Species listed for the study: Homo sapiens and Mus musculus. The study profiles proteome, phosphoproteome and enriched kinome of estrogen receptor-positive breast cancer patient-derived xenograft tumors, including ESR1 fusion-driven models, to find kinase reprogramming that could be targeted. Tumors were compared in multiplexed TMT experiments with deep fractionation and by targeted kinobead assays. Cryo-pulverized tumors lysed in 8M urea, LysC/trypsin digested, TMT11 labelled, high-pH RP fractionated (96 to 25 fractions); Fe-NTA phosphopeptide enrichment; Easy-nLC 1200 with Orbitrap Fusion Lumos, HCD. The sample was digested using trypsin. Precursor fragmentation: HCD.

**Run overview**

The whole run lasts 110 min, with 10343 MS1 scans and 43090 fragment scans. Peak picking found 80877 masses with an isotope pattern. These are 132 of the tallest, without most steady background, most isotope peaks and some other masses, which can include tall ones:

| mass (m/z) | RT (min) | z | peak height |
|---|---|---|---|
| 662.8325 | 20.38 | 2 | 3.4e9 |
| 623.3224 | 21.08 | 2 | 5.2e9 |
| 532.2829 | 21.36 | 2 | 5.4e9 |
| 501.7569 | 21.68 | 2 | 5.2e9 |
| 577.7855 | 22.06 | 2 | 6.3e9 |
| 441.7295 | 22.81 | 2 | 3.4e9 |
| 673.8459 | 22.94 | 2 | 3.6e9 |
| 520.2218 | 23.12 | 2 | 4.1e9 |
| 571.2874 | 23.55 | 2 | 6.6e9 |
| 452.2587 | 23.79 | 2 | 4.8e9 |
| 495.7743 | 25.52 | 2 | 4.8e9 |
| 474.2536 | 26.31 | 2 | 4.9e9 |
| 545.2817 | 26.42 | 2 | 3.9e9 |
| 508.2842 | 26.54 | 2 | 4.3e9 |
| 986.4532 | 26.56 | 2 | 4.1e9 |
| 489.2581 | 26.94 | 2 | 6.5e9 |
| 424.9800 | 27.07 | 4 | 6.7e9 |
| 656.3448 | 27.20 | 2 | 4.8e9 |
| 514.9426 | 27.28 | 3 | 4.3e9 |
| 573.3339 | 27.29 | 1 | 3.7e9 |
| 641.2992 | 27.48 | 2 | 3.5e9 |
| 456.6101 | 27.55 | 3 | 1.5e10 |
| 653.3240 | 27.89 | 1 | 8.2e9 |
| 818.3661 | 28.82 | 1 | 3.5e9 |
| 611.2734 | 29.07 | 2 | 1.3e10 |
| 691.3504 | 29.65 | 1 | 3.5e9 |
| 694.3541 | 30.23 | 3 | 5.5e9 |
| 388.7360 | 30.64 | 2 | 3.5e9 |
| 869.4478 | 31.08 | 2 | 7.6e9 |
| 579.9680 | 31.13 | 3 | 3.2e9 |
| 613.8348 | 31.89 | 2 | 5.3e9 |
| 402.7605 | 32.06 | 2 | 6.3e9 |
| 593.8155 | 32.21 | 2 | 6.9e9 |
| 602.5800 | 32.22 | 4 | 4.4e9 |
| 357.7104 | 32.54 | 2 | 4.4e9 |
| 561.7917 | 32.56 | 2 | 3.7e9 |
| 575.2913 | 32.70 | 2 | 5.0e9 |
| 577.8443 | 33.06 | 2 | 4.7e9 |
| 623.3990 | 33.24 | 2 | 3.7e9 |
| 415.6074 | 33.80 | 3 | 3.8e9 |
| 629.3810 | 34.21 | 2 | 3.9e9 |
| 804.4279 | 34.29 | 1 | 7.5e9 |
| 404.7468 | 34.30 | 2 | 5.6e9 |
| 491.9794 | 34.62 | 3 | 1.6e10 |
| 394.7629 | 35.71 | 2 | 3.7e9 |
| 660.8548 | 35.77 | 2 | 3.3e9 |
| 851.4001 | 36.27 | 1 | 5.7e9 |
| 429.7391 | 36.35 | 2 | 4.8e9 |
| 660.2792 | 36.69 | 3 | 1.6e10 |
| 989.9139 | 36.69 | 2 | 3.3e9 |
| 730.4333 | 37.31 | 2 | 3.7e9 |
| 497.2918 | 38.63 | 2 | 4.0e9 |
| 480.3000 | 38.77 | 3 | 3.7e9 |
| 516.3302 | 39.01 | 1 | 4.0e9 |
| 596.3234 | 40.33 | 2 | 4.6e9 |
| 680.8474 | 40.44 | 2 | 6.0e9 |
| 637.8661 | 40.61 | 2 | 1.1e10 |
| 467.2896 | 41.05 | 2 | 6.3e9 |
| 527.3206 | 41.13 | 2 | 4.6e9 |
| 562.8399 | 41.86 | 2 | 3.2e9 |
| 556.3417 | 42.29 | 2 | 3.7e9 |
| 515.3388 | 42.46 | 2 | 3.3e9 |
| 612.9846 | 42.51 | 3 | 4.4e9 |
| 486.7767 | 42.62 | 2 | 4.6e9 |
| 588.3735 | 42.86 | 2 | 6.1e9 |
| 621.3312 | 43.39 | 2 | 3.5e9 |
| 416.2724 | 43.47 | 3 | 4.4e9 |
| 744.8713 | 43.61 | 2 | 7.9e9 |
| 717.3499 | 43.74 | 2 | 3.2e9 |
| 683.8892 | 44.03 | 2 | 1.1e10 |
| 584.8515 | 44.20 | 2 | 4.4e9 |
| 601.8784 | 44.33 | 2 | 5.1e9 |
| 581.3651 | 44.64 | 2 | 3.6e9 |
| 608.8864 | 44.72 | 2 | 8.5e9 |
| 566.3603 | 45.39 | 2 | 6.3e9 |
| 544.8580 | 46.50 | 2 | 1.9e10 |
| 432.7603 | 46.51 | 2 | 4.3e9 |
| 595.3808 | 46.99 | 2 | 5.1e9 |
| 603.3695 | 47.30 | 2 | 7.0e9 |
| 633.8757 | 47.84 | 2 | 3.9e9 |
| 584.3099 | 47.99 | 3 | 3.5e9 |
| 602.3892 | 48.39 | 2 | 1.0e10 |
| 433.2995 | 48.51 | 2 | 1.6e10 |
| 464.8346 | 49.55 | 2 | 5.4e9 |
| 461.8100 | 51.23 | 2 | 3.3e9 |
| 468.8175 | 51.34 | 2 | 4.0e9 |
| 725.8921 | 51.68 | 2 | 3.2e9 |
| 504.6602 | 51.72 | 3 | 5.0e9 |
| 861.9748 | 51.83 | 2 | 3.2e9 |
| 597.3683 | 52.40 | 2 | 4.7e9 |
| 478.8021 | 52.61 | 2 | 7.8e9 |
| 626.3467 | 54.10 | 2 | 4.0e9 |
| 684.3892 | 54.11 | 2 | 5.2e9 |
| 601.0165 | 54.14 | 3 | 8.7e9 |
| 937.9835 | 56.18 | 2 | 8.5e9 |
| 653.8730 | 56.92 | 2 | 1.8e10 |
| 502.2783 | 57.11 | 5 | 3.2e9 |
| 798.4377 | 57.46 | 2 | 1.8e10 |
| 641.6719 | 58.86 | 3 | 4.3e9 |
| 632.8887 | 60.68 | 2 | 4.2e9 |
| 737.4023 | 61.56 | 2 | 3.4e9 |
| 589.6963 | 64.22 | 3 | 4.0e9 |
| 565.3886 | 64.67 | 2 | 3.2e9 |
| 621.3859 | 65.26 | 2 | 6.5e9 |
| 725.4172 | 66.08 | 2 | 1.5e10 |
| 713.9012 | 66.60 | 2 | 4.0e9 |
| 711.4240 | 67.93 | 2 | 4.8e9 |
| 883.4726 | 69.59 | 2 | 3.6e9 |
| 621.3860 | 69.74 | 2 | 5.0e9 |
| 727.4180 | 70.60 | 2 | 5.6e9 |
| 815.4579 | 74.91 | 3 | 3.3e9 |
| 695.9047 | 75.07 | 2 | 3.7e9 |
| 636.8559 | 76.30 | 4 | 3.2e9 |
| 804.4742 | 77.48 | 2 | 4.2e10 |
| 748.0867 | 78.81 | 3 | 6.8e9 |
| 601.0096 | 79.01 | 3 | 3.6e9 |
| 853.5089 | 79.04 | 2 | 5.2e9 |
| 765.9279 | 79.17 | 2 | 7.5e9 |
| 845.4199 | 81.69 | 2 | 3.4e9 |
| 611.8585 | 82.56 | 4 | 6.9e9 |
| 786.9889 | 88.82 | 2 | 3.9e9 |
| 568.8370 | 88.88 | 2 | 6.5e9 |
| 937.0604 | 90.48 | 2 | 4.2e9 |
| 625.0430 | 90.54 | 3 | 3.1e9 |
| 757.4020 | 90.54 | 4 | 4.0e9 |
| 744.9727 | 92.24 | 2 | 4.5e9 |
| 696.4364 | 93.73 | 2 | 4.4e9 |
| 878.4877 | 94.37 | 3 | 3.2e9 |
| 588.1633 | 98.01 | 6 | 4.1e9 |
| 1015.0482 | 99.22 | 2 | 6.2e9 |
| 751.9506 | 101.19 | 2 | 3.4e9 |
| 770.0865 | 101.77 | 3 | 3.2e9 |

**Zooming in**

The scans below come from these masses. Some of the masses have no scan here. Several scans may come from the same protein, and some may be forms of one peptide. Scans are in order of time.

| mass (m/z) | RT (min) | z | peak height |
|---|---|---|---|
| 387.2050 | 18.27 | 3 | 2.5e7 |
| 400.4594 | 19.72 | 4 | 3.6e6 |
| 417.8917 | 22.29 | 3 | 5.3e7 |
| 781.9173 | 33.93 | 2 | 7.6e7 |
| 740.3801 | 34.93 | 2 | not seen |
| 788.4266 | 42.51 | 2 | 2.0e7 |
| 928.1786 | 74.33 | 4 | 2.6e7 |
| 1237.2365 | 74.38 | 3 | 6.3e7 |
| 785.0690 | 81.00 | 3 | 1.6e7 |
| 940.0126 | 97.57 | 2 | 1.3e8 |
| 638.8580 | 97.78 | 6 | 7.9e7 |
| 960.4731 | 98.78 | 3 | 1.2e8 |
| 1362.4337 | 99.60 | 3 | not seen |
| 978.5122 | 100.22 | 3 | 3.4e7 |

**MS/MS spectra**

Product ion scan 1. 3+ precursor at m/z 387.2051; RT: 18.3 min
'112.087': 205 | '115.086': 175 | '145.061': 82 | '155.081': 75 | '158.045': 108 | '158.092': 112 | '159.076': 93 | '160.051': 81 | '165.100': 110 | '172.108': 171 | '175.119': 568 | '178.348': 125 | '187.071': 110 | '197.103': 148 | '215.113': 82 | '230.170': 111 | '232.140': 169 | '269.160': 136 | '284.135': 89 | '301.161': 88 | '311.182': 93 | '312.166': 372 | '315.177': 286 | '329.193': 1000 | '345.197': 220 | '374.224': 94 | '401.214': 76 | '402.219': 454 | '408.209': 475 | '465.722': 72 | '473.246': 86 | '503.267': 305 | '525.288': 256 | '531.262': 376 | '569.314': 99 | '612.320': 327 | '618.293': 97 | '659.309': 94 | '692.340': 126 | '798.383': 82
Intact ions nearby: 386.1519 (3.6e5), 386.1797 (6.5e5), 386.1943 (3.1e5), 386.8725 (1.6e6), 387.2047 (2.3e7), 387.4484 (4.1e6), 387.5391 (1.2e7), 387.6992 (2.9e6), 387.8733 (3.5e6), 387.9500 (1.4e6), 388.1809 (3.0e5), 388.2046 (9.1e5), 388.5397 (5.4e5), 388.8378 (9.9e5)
Suggested sequence: [+229.1629]-DGESGRPGR, probability 99%
Source protein: Collagen alpha-1(III) chain (Col3a1, P08121, Mus musculus)
What each peak is:
mz,ion
112.087,immonium R-NH3
145.061,int. SG
155.081,int. PG
158.092,y1-NH3
159.076,int. GE-CO
165.100,y3++
175.119,y1
187.071,int. GE
215.113,y2-NH3
230.170,tag ion
232.140,y2
301.161,int. SGR
311.182,y3-H2O
312.166,y3-NH3
315.177,y6++
329.193,y3
345.197,b1
374.224,a2
402.219,b2
408.209,y8++
503.267,a3
525.288,y5-NH3
531.262,b3
612.320,y6-NH3
618.293,b4
798.383,y8-NH3

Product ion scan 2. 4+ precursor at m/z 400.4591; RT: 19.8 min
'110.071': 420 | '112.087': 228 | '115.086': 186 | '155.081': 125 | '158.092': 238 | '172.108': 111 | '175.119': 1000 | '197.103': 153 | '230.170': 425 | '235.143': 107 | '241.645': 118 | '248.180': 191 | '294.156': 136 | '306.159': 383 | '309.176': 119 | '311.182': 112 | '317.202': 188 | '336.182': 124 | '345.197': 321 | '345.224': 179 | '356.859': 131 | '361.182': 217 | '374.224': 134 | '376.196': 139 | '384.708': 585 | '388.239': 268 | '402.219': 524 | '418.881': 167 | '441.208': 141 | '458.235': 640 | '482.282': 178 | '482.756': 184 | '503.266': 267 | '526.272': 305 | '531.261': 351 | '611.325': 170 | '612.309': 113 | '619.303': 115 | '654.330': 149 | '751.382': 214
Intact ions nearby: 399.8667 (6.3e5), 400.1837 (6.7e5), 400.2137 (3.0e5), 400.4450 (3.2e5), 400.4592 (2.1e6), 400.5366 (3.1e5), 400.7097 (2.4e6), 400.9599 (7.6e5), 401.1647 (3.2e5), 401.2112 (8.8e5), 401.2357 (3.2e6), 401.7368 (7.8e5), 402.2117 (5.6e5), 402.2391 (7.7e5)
Relative to scan 1, the neutral mass is about 439.21 Da heavier. Shared peaks include scan 1's b1, b2, b3 and y1. Moved by the same mass, divided by the ion's charge: scan 1's y3++ to 384.708 (y7++ here).
Suggested sequence: [+229.1629]-DGESGRPGRPGER, probability 99%
Source protein: Collagen alpha-1(III) chain (Col3a1, P08121, Mus musculus)
What each peak is:
mz,ion
112.087,immonium R-NH3
155.081,int. PG
158.092,y1-NH3
175.119,y1
230.170,tag ion
311.182,int. GRP
317.202,a1
336.182,y6++
345.197,b1
356.859,y10+++
361.182,y3
374.224,a2
376.196,y7-NH3++
384.708,y7++
402.219,b2
418.881,y12+++
441.208,y4-NH3
458.235,y4
482.756,y9-NH3++
503.266,a3
526.272,y10-NH3++
531.261,b3
619.303,y12-NH3++
654.330,y6-NH3
751.382,y7-NH3

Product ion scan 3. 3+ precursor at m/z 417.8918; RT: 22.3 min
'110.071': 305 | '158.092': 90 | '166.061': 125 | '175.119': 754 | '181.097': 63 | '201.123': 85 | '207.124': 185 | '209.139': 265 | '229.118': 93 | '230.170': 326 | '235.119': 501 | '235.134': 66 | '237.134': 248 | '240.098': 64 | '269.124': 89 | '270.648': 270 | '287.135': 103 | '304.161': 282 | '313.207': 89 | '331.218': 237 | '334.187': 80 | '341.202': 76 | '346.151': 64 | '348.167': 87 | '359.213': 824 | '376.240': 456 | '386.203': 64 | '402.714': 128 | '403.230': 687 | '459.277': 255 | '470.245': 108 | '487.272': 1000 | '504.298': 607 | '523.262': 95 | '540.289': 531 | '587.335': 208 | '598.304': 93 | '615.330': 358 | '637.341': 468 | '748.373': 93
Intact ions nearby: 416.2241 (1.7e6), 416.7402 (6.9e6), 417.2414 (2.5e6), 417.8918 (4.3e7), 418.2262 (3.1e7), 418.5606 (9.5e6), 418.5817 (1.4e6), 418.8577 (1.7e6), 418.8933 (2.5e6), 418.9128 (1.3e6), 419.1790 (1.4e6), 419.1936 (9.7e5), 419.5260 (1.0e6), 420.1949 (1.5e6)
Suggested sequence: [+229.1629]-EQQPHVER, probability 99%
Source protein: Protein KHNYN (KHNYN, O15037, Homo sapiens)
What each peak is:
mz,ion
110.071,immonium H
158.092,y1-NH3
175.119,y1
201.123,int. VE-CO
207.124,int. PH-CO
209.139,int. HV-CO
229.118,int. VE
230.170,tag ion
235.119,int. PH
237.134,int. HV
270.648,y4++
287.135,y2-NH3
304.161,y2
331.218,a1
334.187,int. PHV
359.213,b1
386.203,y3-NH3
403.230,y3
459.277,a2
470.245,b2-NH3
487.272,b2
523.262,y4-NH3
540.289,y4
587.335,a3
598.304,b3-NH3
615.330,b3
637.341,y5
748.373,y6-NH3

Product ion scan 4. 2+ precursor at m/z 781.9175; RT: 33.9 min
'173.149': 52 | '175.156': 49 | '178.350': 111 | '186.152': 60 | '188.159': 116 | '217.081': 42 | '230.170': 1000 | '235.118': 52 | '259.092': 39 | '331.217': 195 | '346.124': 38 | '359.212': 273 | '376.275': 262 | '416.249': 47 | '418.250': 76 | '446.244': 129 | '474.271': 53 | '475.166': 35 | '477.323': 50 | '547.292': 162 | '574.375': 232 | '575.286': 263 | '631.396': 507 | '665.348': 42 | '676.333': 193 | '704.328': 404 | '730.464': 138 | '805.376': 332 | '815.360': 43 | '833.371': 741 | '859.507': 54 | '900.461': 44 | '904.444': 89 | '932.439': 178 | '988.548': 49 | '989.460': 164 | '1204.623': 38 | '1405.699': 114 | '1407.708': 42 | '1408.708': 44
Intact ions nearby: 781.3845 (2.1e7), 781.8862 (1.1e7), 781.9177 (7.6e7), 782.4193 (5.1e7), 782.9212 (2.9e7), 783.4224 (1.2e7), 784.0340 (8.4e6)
Suggested sequence: [+229.1629]-ESEEEVGPTK[+229.1629], probability 99%
Source protein: 17S U2 SnRNP complex component HTATSF1 (HTATSF1, O43719, Homo sapiens)
What each peak is:
mz,ion
217.081,int. SE
230.170,tag ion
259.092,int. EE
331.217,a1
346.124,int. SEE
359.212,b1
376.275,y1
418.250,a2
446.244,b2
475.166,int. SEEE
477.323,y2
547.292,a3
574.375,y3
575.286,b3
631.396,y4
676.333,a4
704.328,b4
730.464,y5
805.376,a5
815.360,b5-H2O
833.371,b5
859.507,y6
904.444,a6
932.439,b6
988.548,y7
989.460,b7
1204.623,y9

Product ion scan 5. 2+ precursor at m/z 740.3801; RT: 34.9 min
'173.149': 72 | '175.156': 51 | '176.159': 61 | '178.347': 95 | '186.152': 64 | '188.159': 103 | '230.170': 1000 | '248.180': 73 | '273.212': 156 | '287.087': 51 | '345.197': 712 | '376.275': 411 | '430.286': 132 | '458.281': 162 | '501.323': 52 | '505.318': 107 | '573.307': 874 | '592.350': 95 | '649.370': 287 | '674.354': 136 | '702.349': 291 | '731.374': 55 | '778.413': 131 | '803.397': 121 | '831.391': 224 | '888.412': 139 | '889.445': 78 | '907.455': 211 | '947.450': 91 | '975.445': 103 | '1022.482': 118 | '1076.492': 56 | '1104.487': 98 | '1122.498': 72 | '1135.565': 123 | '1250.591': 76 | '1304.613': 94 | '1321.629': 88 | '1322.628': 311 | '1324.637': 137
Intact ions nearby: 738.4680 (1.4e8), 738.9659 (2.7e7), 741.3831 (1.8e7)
Suggested sequence: [+229.1629]-DLDEEGSEK[+229.1629], probability 99%
Source protein: 17S U2 SnRNP complex component HTATSF1 (HTATSF1, O43719, Homo sapiens)
What each peak is:
mz,ion
230.170,tag ion
345.197,b1
376.275,y1
430.286,a2
458.281,b2
505.318,y2
573.307,b3
592.350,y3
649.370,y4
674.354,a4
702.349,b4
731.374,precursor-H2O++
778.413,y5
803.397,a5
831.391,b5
888.412,b6
889.445,y6-H2O
907.455,y6
947.450,a7
975.445,b7
1022.482,y7
1076.492,a8
1104.487,b8
1135.565,y8

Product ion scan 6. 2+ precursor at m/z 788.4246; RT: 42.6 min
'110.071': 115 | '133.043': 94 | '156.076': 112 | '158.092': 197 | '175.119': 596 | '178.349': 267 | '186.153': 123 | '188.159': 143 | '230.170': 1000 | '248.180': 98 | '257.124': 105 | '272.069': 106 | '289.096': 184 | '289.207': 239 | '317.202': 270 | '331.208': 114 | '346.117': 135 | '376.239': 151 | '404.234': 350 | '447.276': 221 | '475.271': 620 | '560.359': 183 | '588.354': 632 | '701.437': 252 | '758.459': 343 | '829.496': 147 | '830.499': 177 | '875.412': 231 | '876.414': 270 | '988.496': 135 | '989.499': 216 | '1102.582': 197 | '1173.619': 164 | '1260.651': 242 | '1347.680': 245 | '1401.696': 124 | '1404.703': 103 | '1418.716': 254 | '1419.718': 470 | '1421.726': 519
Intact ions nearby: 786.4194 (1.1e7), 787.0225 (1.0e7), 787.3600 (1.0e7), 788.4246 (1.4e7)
Suggested sequence: [+229.1629]-SSALLGAQC[+57.0215]QGVR, probability 99%
Source protein: Protein KHNYN (KHNYN, O15037, Homo sapiens)
What each peak is:
mz,ion
133.043,immonium C(cam)
158.092,y1-NH3
175.119,y1
230.170,tag ion
257.124,int. GAQ
289.096,int. QC[+57.0215]
289.207,a1
317.202,b1
331.208,y3
346.117,int. C[+57.0215]QG
376.239,a2
404.234,b2
447.276,a3
475.271,b3
560.359,a4
588.354,b4
701.437,b5
758.459,b6
829.496,b7
875.412,y8
988.496,y9

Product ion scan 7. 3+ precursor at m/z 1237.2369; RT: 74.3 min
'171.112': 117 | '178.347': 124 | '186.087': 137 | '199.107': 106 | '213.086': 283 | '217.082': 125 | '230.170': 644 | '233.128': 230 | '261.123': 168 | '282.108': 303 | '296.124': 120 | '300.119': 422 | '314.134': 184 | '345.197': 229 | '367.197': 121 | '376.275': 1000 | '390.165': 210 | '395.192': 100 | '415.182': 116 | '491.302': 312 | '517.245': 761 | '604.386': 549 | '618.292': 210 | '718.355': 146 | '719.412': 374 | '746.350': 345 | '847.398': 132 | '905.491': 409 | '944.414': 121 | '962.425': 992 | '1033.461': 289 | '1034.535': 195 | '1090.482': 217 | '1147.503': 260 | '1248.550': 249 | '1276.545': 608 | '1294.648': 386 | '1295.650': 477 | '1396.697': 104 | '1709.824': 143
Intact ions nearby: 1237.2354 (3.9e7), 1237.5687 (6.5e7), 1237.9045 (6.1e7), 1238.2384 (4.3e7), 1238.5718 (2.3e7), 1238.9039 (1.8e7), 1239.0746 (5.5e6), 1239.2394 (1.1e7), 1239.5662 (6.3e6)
Suggested sequence: [+229.1629]-DGDTQTDAGGEPDSLGQQPTDTPYEWDLDK[+229.1629], probability 99%
Source protein: 17S U2 SnRNP complex component HTATSF1 (HTATSF1, O43719, Homo sapiens)
What each peak is:
mz,ion
171.112,int. LG
186.087,int. GQ
199.107,int. PT
213.086,int. PD
217.082,int. DT
230.170,tag ion
233.128,int. PY-CO
261.123,int. PY
282.108,int. PDS-H2O
296.124,int. PTD-H2O
300.119,int. PDS
314.134,int. PTD
345.197,b1
376.275,y1
390.165,int. PYE
415.182,int. PTDT
491.302,y2
517.245,b3
604.386,y3
618.292,b4
718.355,a5
719.412,y4
746.350,b5
847.398,b6
905.491,y5
944.414,b7-H2O
962.425,b7
1033.461,b8
1034.535,y6
1090.482,b9
1147.503,b10
1248.550,a11
1276.545,b11
1294.648,y8
1295.650,y8 iso1

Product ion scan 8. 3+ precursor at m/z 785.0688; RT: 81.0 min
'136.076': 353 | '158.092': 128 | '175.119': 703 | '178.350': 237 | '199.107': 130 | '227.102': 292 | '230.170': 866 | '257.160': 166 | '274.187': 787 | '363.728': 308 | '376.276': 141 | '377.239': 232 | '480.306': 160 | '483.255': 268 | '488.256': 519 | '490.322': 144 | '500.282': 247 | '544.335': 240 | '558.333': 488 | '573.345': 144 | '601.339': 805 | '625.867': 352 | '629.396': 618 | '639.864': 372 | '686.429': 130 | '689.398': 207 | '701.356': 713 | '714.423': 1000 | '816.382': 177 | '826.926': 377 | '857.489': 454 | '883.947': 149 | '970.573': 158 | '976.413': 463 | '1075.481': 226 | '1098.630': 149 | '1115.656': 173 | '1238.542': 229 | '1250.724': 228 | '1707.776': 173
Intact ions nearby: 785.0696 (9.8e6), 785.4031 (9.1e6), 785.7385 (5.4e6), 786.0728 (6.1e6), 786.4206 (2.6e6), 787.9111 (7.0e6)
Suggested sequence: [+229.1629]-FLRPMLQYVC[+57.0215]DNSPEVR, probability 99%
Source protein: Importin-5 (IPO5, O00410, Homo sapiens)
What each peak is:
mz,ion
136.076,immonium Y
158.092,y1-NH3
175.119,y1
199.107,int. PE-CO
227.102,int. PE
230.170,tag ion
257.160,y2-NH3
274.187,y2
363.728,b4-NH3++
377.239,b1
483.255,y4-NH3
490.322,b2
500.282,y4
558.333,b7++
629.396,b3-NH3
639.864,b8++
689.398,b9++
701.356,y6
816.382,y7
826.926,b11++
857.489,b5-NH3
883.947,b12++
970.573,b6-NH3
976.413,y8
1075.481,y9
1098.630,b7-NH3
1115.656,b7
1238.542,y10
1707.776,y14

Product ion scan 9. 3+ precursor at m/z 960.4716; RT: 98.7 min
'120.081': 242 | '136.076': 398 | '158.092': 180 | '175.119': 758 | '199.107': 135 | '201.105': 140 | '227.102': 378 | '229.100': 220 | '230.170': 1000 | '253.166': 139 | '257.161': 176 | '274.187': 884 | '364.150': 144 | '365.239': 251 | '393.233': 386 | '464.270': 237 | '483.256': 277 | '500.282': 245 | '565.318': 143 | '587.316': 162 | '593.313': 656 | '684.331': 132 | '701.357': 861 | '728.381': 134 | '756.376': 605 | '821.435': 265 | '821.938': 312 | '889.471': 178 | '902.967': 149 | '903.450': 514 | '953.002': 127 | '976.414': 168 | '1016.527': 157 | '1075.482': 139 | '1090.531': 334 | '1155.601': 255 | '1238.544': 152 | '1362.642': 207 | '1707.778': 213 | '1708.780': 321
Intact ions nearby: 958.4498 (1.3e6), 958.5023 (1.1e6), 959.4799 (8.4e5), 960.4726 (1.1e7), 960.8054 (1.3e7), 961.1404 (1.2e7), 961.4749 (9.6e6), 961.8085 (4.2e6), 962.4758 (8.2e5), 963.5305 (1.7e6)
Against scan 8, this peptide measures about 526.21 Da heavier. The peaks in common include that scan's y1, y2, y4, y6, y8, y9, y10 and y14. Moved by the same mass, divided by the ion's charge: that scan's b1 to 903.450 (b5 here), b2 to 1016.527 (b6 here), b7++ to 821.435 (b11++ here), b8++ to 902.967 (b12++ here).
Suggested sequence: [+229.1629]-YAEYFLRPMLQYVC[+57.0215]DNSPEVR, probability 99%
Source protein: Importin-5 (IPO5, O00410, Homo sapiens)
What each peak is:
mz,ion
120.081,immonium F
136.076,immonium Y
158.092,y1-NH3
175.119,y1
199.107,int. PE-CO
201.105,int. PM-CO
227.102,int. PE
229.100,int. PM
230.170,tag ion
257.161,y2-NH3
274.187,y2
364.150,int. AEY
365.239,a1
393.233,b1
464.270,b2
483.256,y4-NH3
500.282,y4
565.318,a3
587.316,y5
593.313,b3
684.331,y6-NH3
701.357,y6
728.381,a4
756.376,b4
821.435,b11++
821.938,b11++ iso1
902.967,b12++
903.450,b5
976.414,y8
1016.527,b6
1075.482,y9
1155.601,b7-NH3
1238.544,y10
1707.778,y14
1708.780,y14 iso1

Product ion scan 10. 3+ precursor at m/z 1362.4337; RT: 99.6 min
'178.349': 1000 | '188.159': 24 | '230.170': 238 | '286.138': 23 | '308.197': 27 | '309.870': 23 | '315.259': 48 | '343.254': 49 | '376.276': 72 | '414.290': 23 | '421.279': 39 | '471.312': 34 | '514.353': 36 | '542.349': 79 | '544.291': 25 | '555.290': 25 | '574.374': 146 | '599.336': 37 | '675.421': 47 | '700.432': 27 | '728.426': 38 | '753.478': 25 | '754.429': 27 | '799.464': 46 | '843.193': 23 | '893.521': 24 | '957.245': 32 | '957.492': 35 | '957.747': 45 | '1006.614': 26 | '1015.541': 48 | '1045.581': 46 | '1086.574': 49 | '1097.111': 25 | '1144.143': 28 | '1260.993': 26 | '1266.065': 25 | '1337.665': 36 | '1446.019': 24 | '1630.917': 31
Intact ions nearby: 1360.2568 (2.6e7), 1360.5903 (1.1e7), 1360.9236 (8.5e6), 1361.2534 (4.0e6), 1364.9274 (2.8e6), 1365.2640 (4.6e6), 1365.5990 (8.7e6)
Suggested sequence: [+229.1629]-LAGAWASEAYSPQGLK[+229.1629]PVVSTEAPPIIFATPTK[+229.1629], probability 90%
Source protein: Cytochrome c oxidase subunit 7A2-like, mitochondrial (COX7A2L, O14548, Homo sapiens)
What each peak is:
mz,ion
230.170,tag ion
308.197,int. PPI
315.259,a1
343.254,b1
376.276,y1
414.290,b2
421.279,int. PPII
471.312,b3
514.353,a4
542.349,b4
574.374,y3
675.421,y4
700.432,a5
728.426,b5
753.478,int. PQGLK[+229.1629]
799.464,b6
893.521,y6
1006.614,y7
1015.541,b8
1086.574,b9

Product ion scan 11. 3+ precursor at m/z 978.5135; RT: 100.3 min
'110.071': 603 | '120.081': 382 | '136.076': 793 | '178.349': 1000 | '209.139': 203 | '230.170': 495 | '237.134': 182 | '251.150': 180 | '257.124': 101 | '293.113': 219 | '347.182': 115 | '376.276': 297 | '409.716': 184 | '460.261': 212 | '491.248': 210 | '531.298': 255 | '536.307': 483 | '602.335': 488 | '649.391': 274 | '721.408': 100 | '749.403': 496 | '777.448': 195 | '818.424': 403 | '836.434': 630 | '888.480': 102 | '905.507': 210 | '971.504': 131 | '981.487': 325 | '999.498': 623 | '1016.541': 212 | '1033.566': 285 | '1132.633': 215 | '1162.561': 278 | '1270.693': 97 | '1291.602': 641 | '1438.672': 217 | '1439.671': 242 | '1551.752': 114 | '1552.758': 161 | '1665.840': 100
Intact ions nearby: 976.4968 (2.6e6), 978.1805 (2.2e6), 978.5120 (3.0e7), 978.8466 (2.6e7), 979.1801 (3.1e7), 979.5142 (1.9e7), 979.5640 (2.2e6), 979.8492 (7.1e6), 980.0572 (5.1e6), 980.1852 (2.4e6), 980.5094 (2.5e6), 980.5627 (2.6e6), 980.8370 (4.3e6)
Suggested sequence: [+229.1629]-TEAAFSYYEFLLHVQQQIC[+57.0215]K[+229.1629], probability 99%
Source protein: Protein transport protein Sec24B (SEC24B, O95487, Homo sapiens)
What each peak is:
mz,ion
110.071,immonium H
120.081,immonium F
136.076,immonium Y
209.139,int. HV-CO
230.170,tag ion
237.134,int. HV
251.150,int. LH
257.124,int. QQ
293.113,int. YE
376.276,y1
460.261,b2
531.298,b3
536.307,y2
602.335,b4
649.391,y3
721.408,a5
749.403,b5
777.448,y4
818.424,b6-H2O
836.434,b6
888.480,y5-NH3
905.507,y5
971.504,a7
981.487,b7-H2O
999.498,b7
1016.541,y6-NH3
1033.566,y6
1132.633,y7
1162.561,b8
1291.602,b9
1438.672,b10
1439.671,b10 iso1
1551.752,b11
1552.758,b11 iso1

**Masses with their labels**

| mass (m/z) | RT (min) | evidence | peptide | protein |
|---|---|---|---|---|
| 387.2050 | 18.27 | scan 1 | [+229.1629]-DGESGRPGR | Col3a1 |
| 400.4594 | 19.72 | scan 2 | [+229.1629]-DGESGRPGRPGER | Col3a1 |
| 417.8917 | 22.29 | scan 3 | [+229.1629]-EQQPHVER | KHNYN |
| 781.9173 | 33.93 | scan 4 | [+229.1629]-ESEEEVGPTK[+229.1629] | HTATSF1 |
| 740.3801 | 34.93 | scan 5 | [+229.1629]-DLDEEGSEK[+229.1629] | HTATSF1 |
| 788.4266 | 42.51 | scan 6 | [+229.1629]-SSALLGAQC[+57.0215]QGVR | KHNYN |
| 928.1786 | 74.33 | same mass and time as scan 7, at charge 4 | [+229.1629]-DGDTQTDAGGEPDSLGQQPTDTPYEWDLDK[+229.1629] | HTATSF1 |
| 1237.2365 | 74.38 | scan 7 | [+229.1629]-DGDTQTDAGGEPDSLGQQPTDTPYEWDLDK[+229.1629] | HTATSF1 |
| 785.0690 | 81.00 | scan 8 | [+229.1629]-FLRPMLQYVC[+57.0215]DNSPEVR | IPO5 |
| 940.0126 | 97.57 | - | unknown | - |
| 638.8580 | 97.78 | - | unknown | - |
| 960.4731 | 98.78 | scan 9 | [+229.1629]-YAEYFLRPMLQYVC[+57.0215]DNSPEVR | IPO5 |
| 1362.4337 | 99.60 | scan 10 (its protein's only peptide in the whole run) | [+229.1629]-LAGAWASEAYSPQGLK[+229.1629]PVVSTEAPPIIFATPTK[+229.1629] | COX7A2L (rests on one peptide) |
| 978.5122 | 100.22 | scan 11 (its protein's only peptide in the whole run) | [+229.1629]-TEAAFSYYEFLLHVQQQIC[+57.0215]K[+229.1629] | SEC24B (rests on one peptide) |

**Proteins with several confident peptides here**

- Scans 1 and 2: 2 peptides of Collagen alpha-1(III) chain (Col3a1, P08121, Mus musculus). These scans cover residues 229-241 of its 1464 residues.
- Scans 3 and 6: 2 peptides of Protein KHNYN (KHNYN, O15037, Homo sapiens). These scans cover residues 26-33 and 213-225 of its 678 residues.
- Scans 4, 5 and 7: 3 peptides of 17S U2 SnRNP complex component HTATSF1 (HTATSF1, O43719, Homo sapiens). These scans cover residues 27-56, 528-537 and 573-581 of its 755 residues.
- Scans 8 and 9: 2 peptides of Importin-5 (IPO5, O00410, Homo sapiens). These scans cover residues 902-922 of its 1097 residues.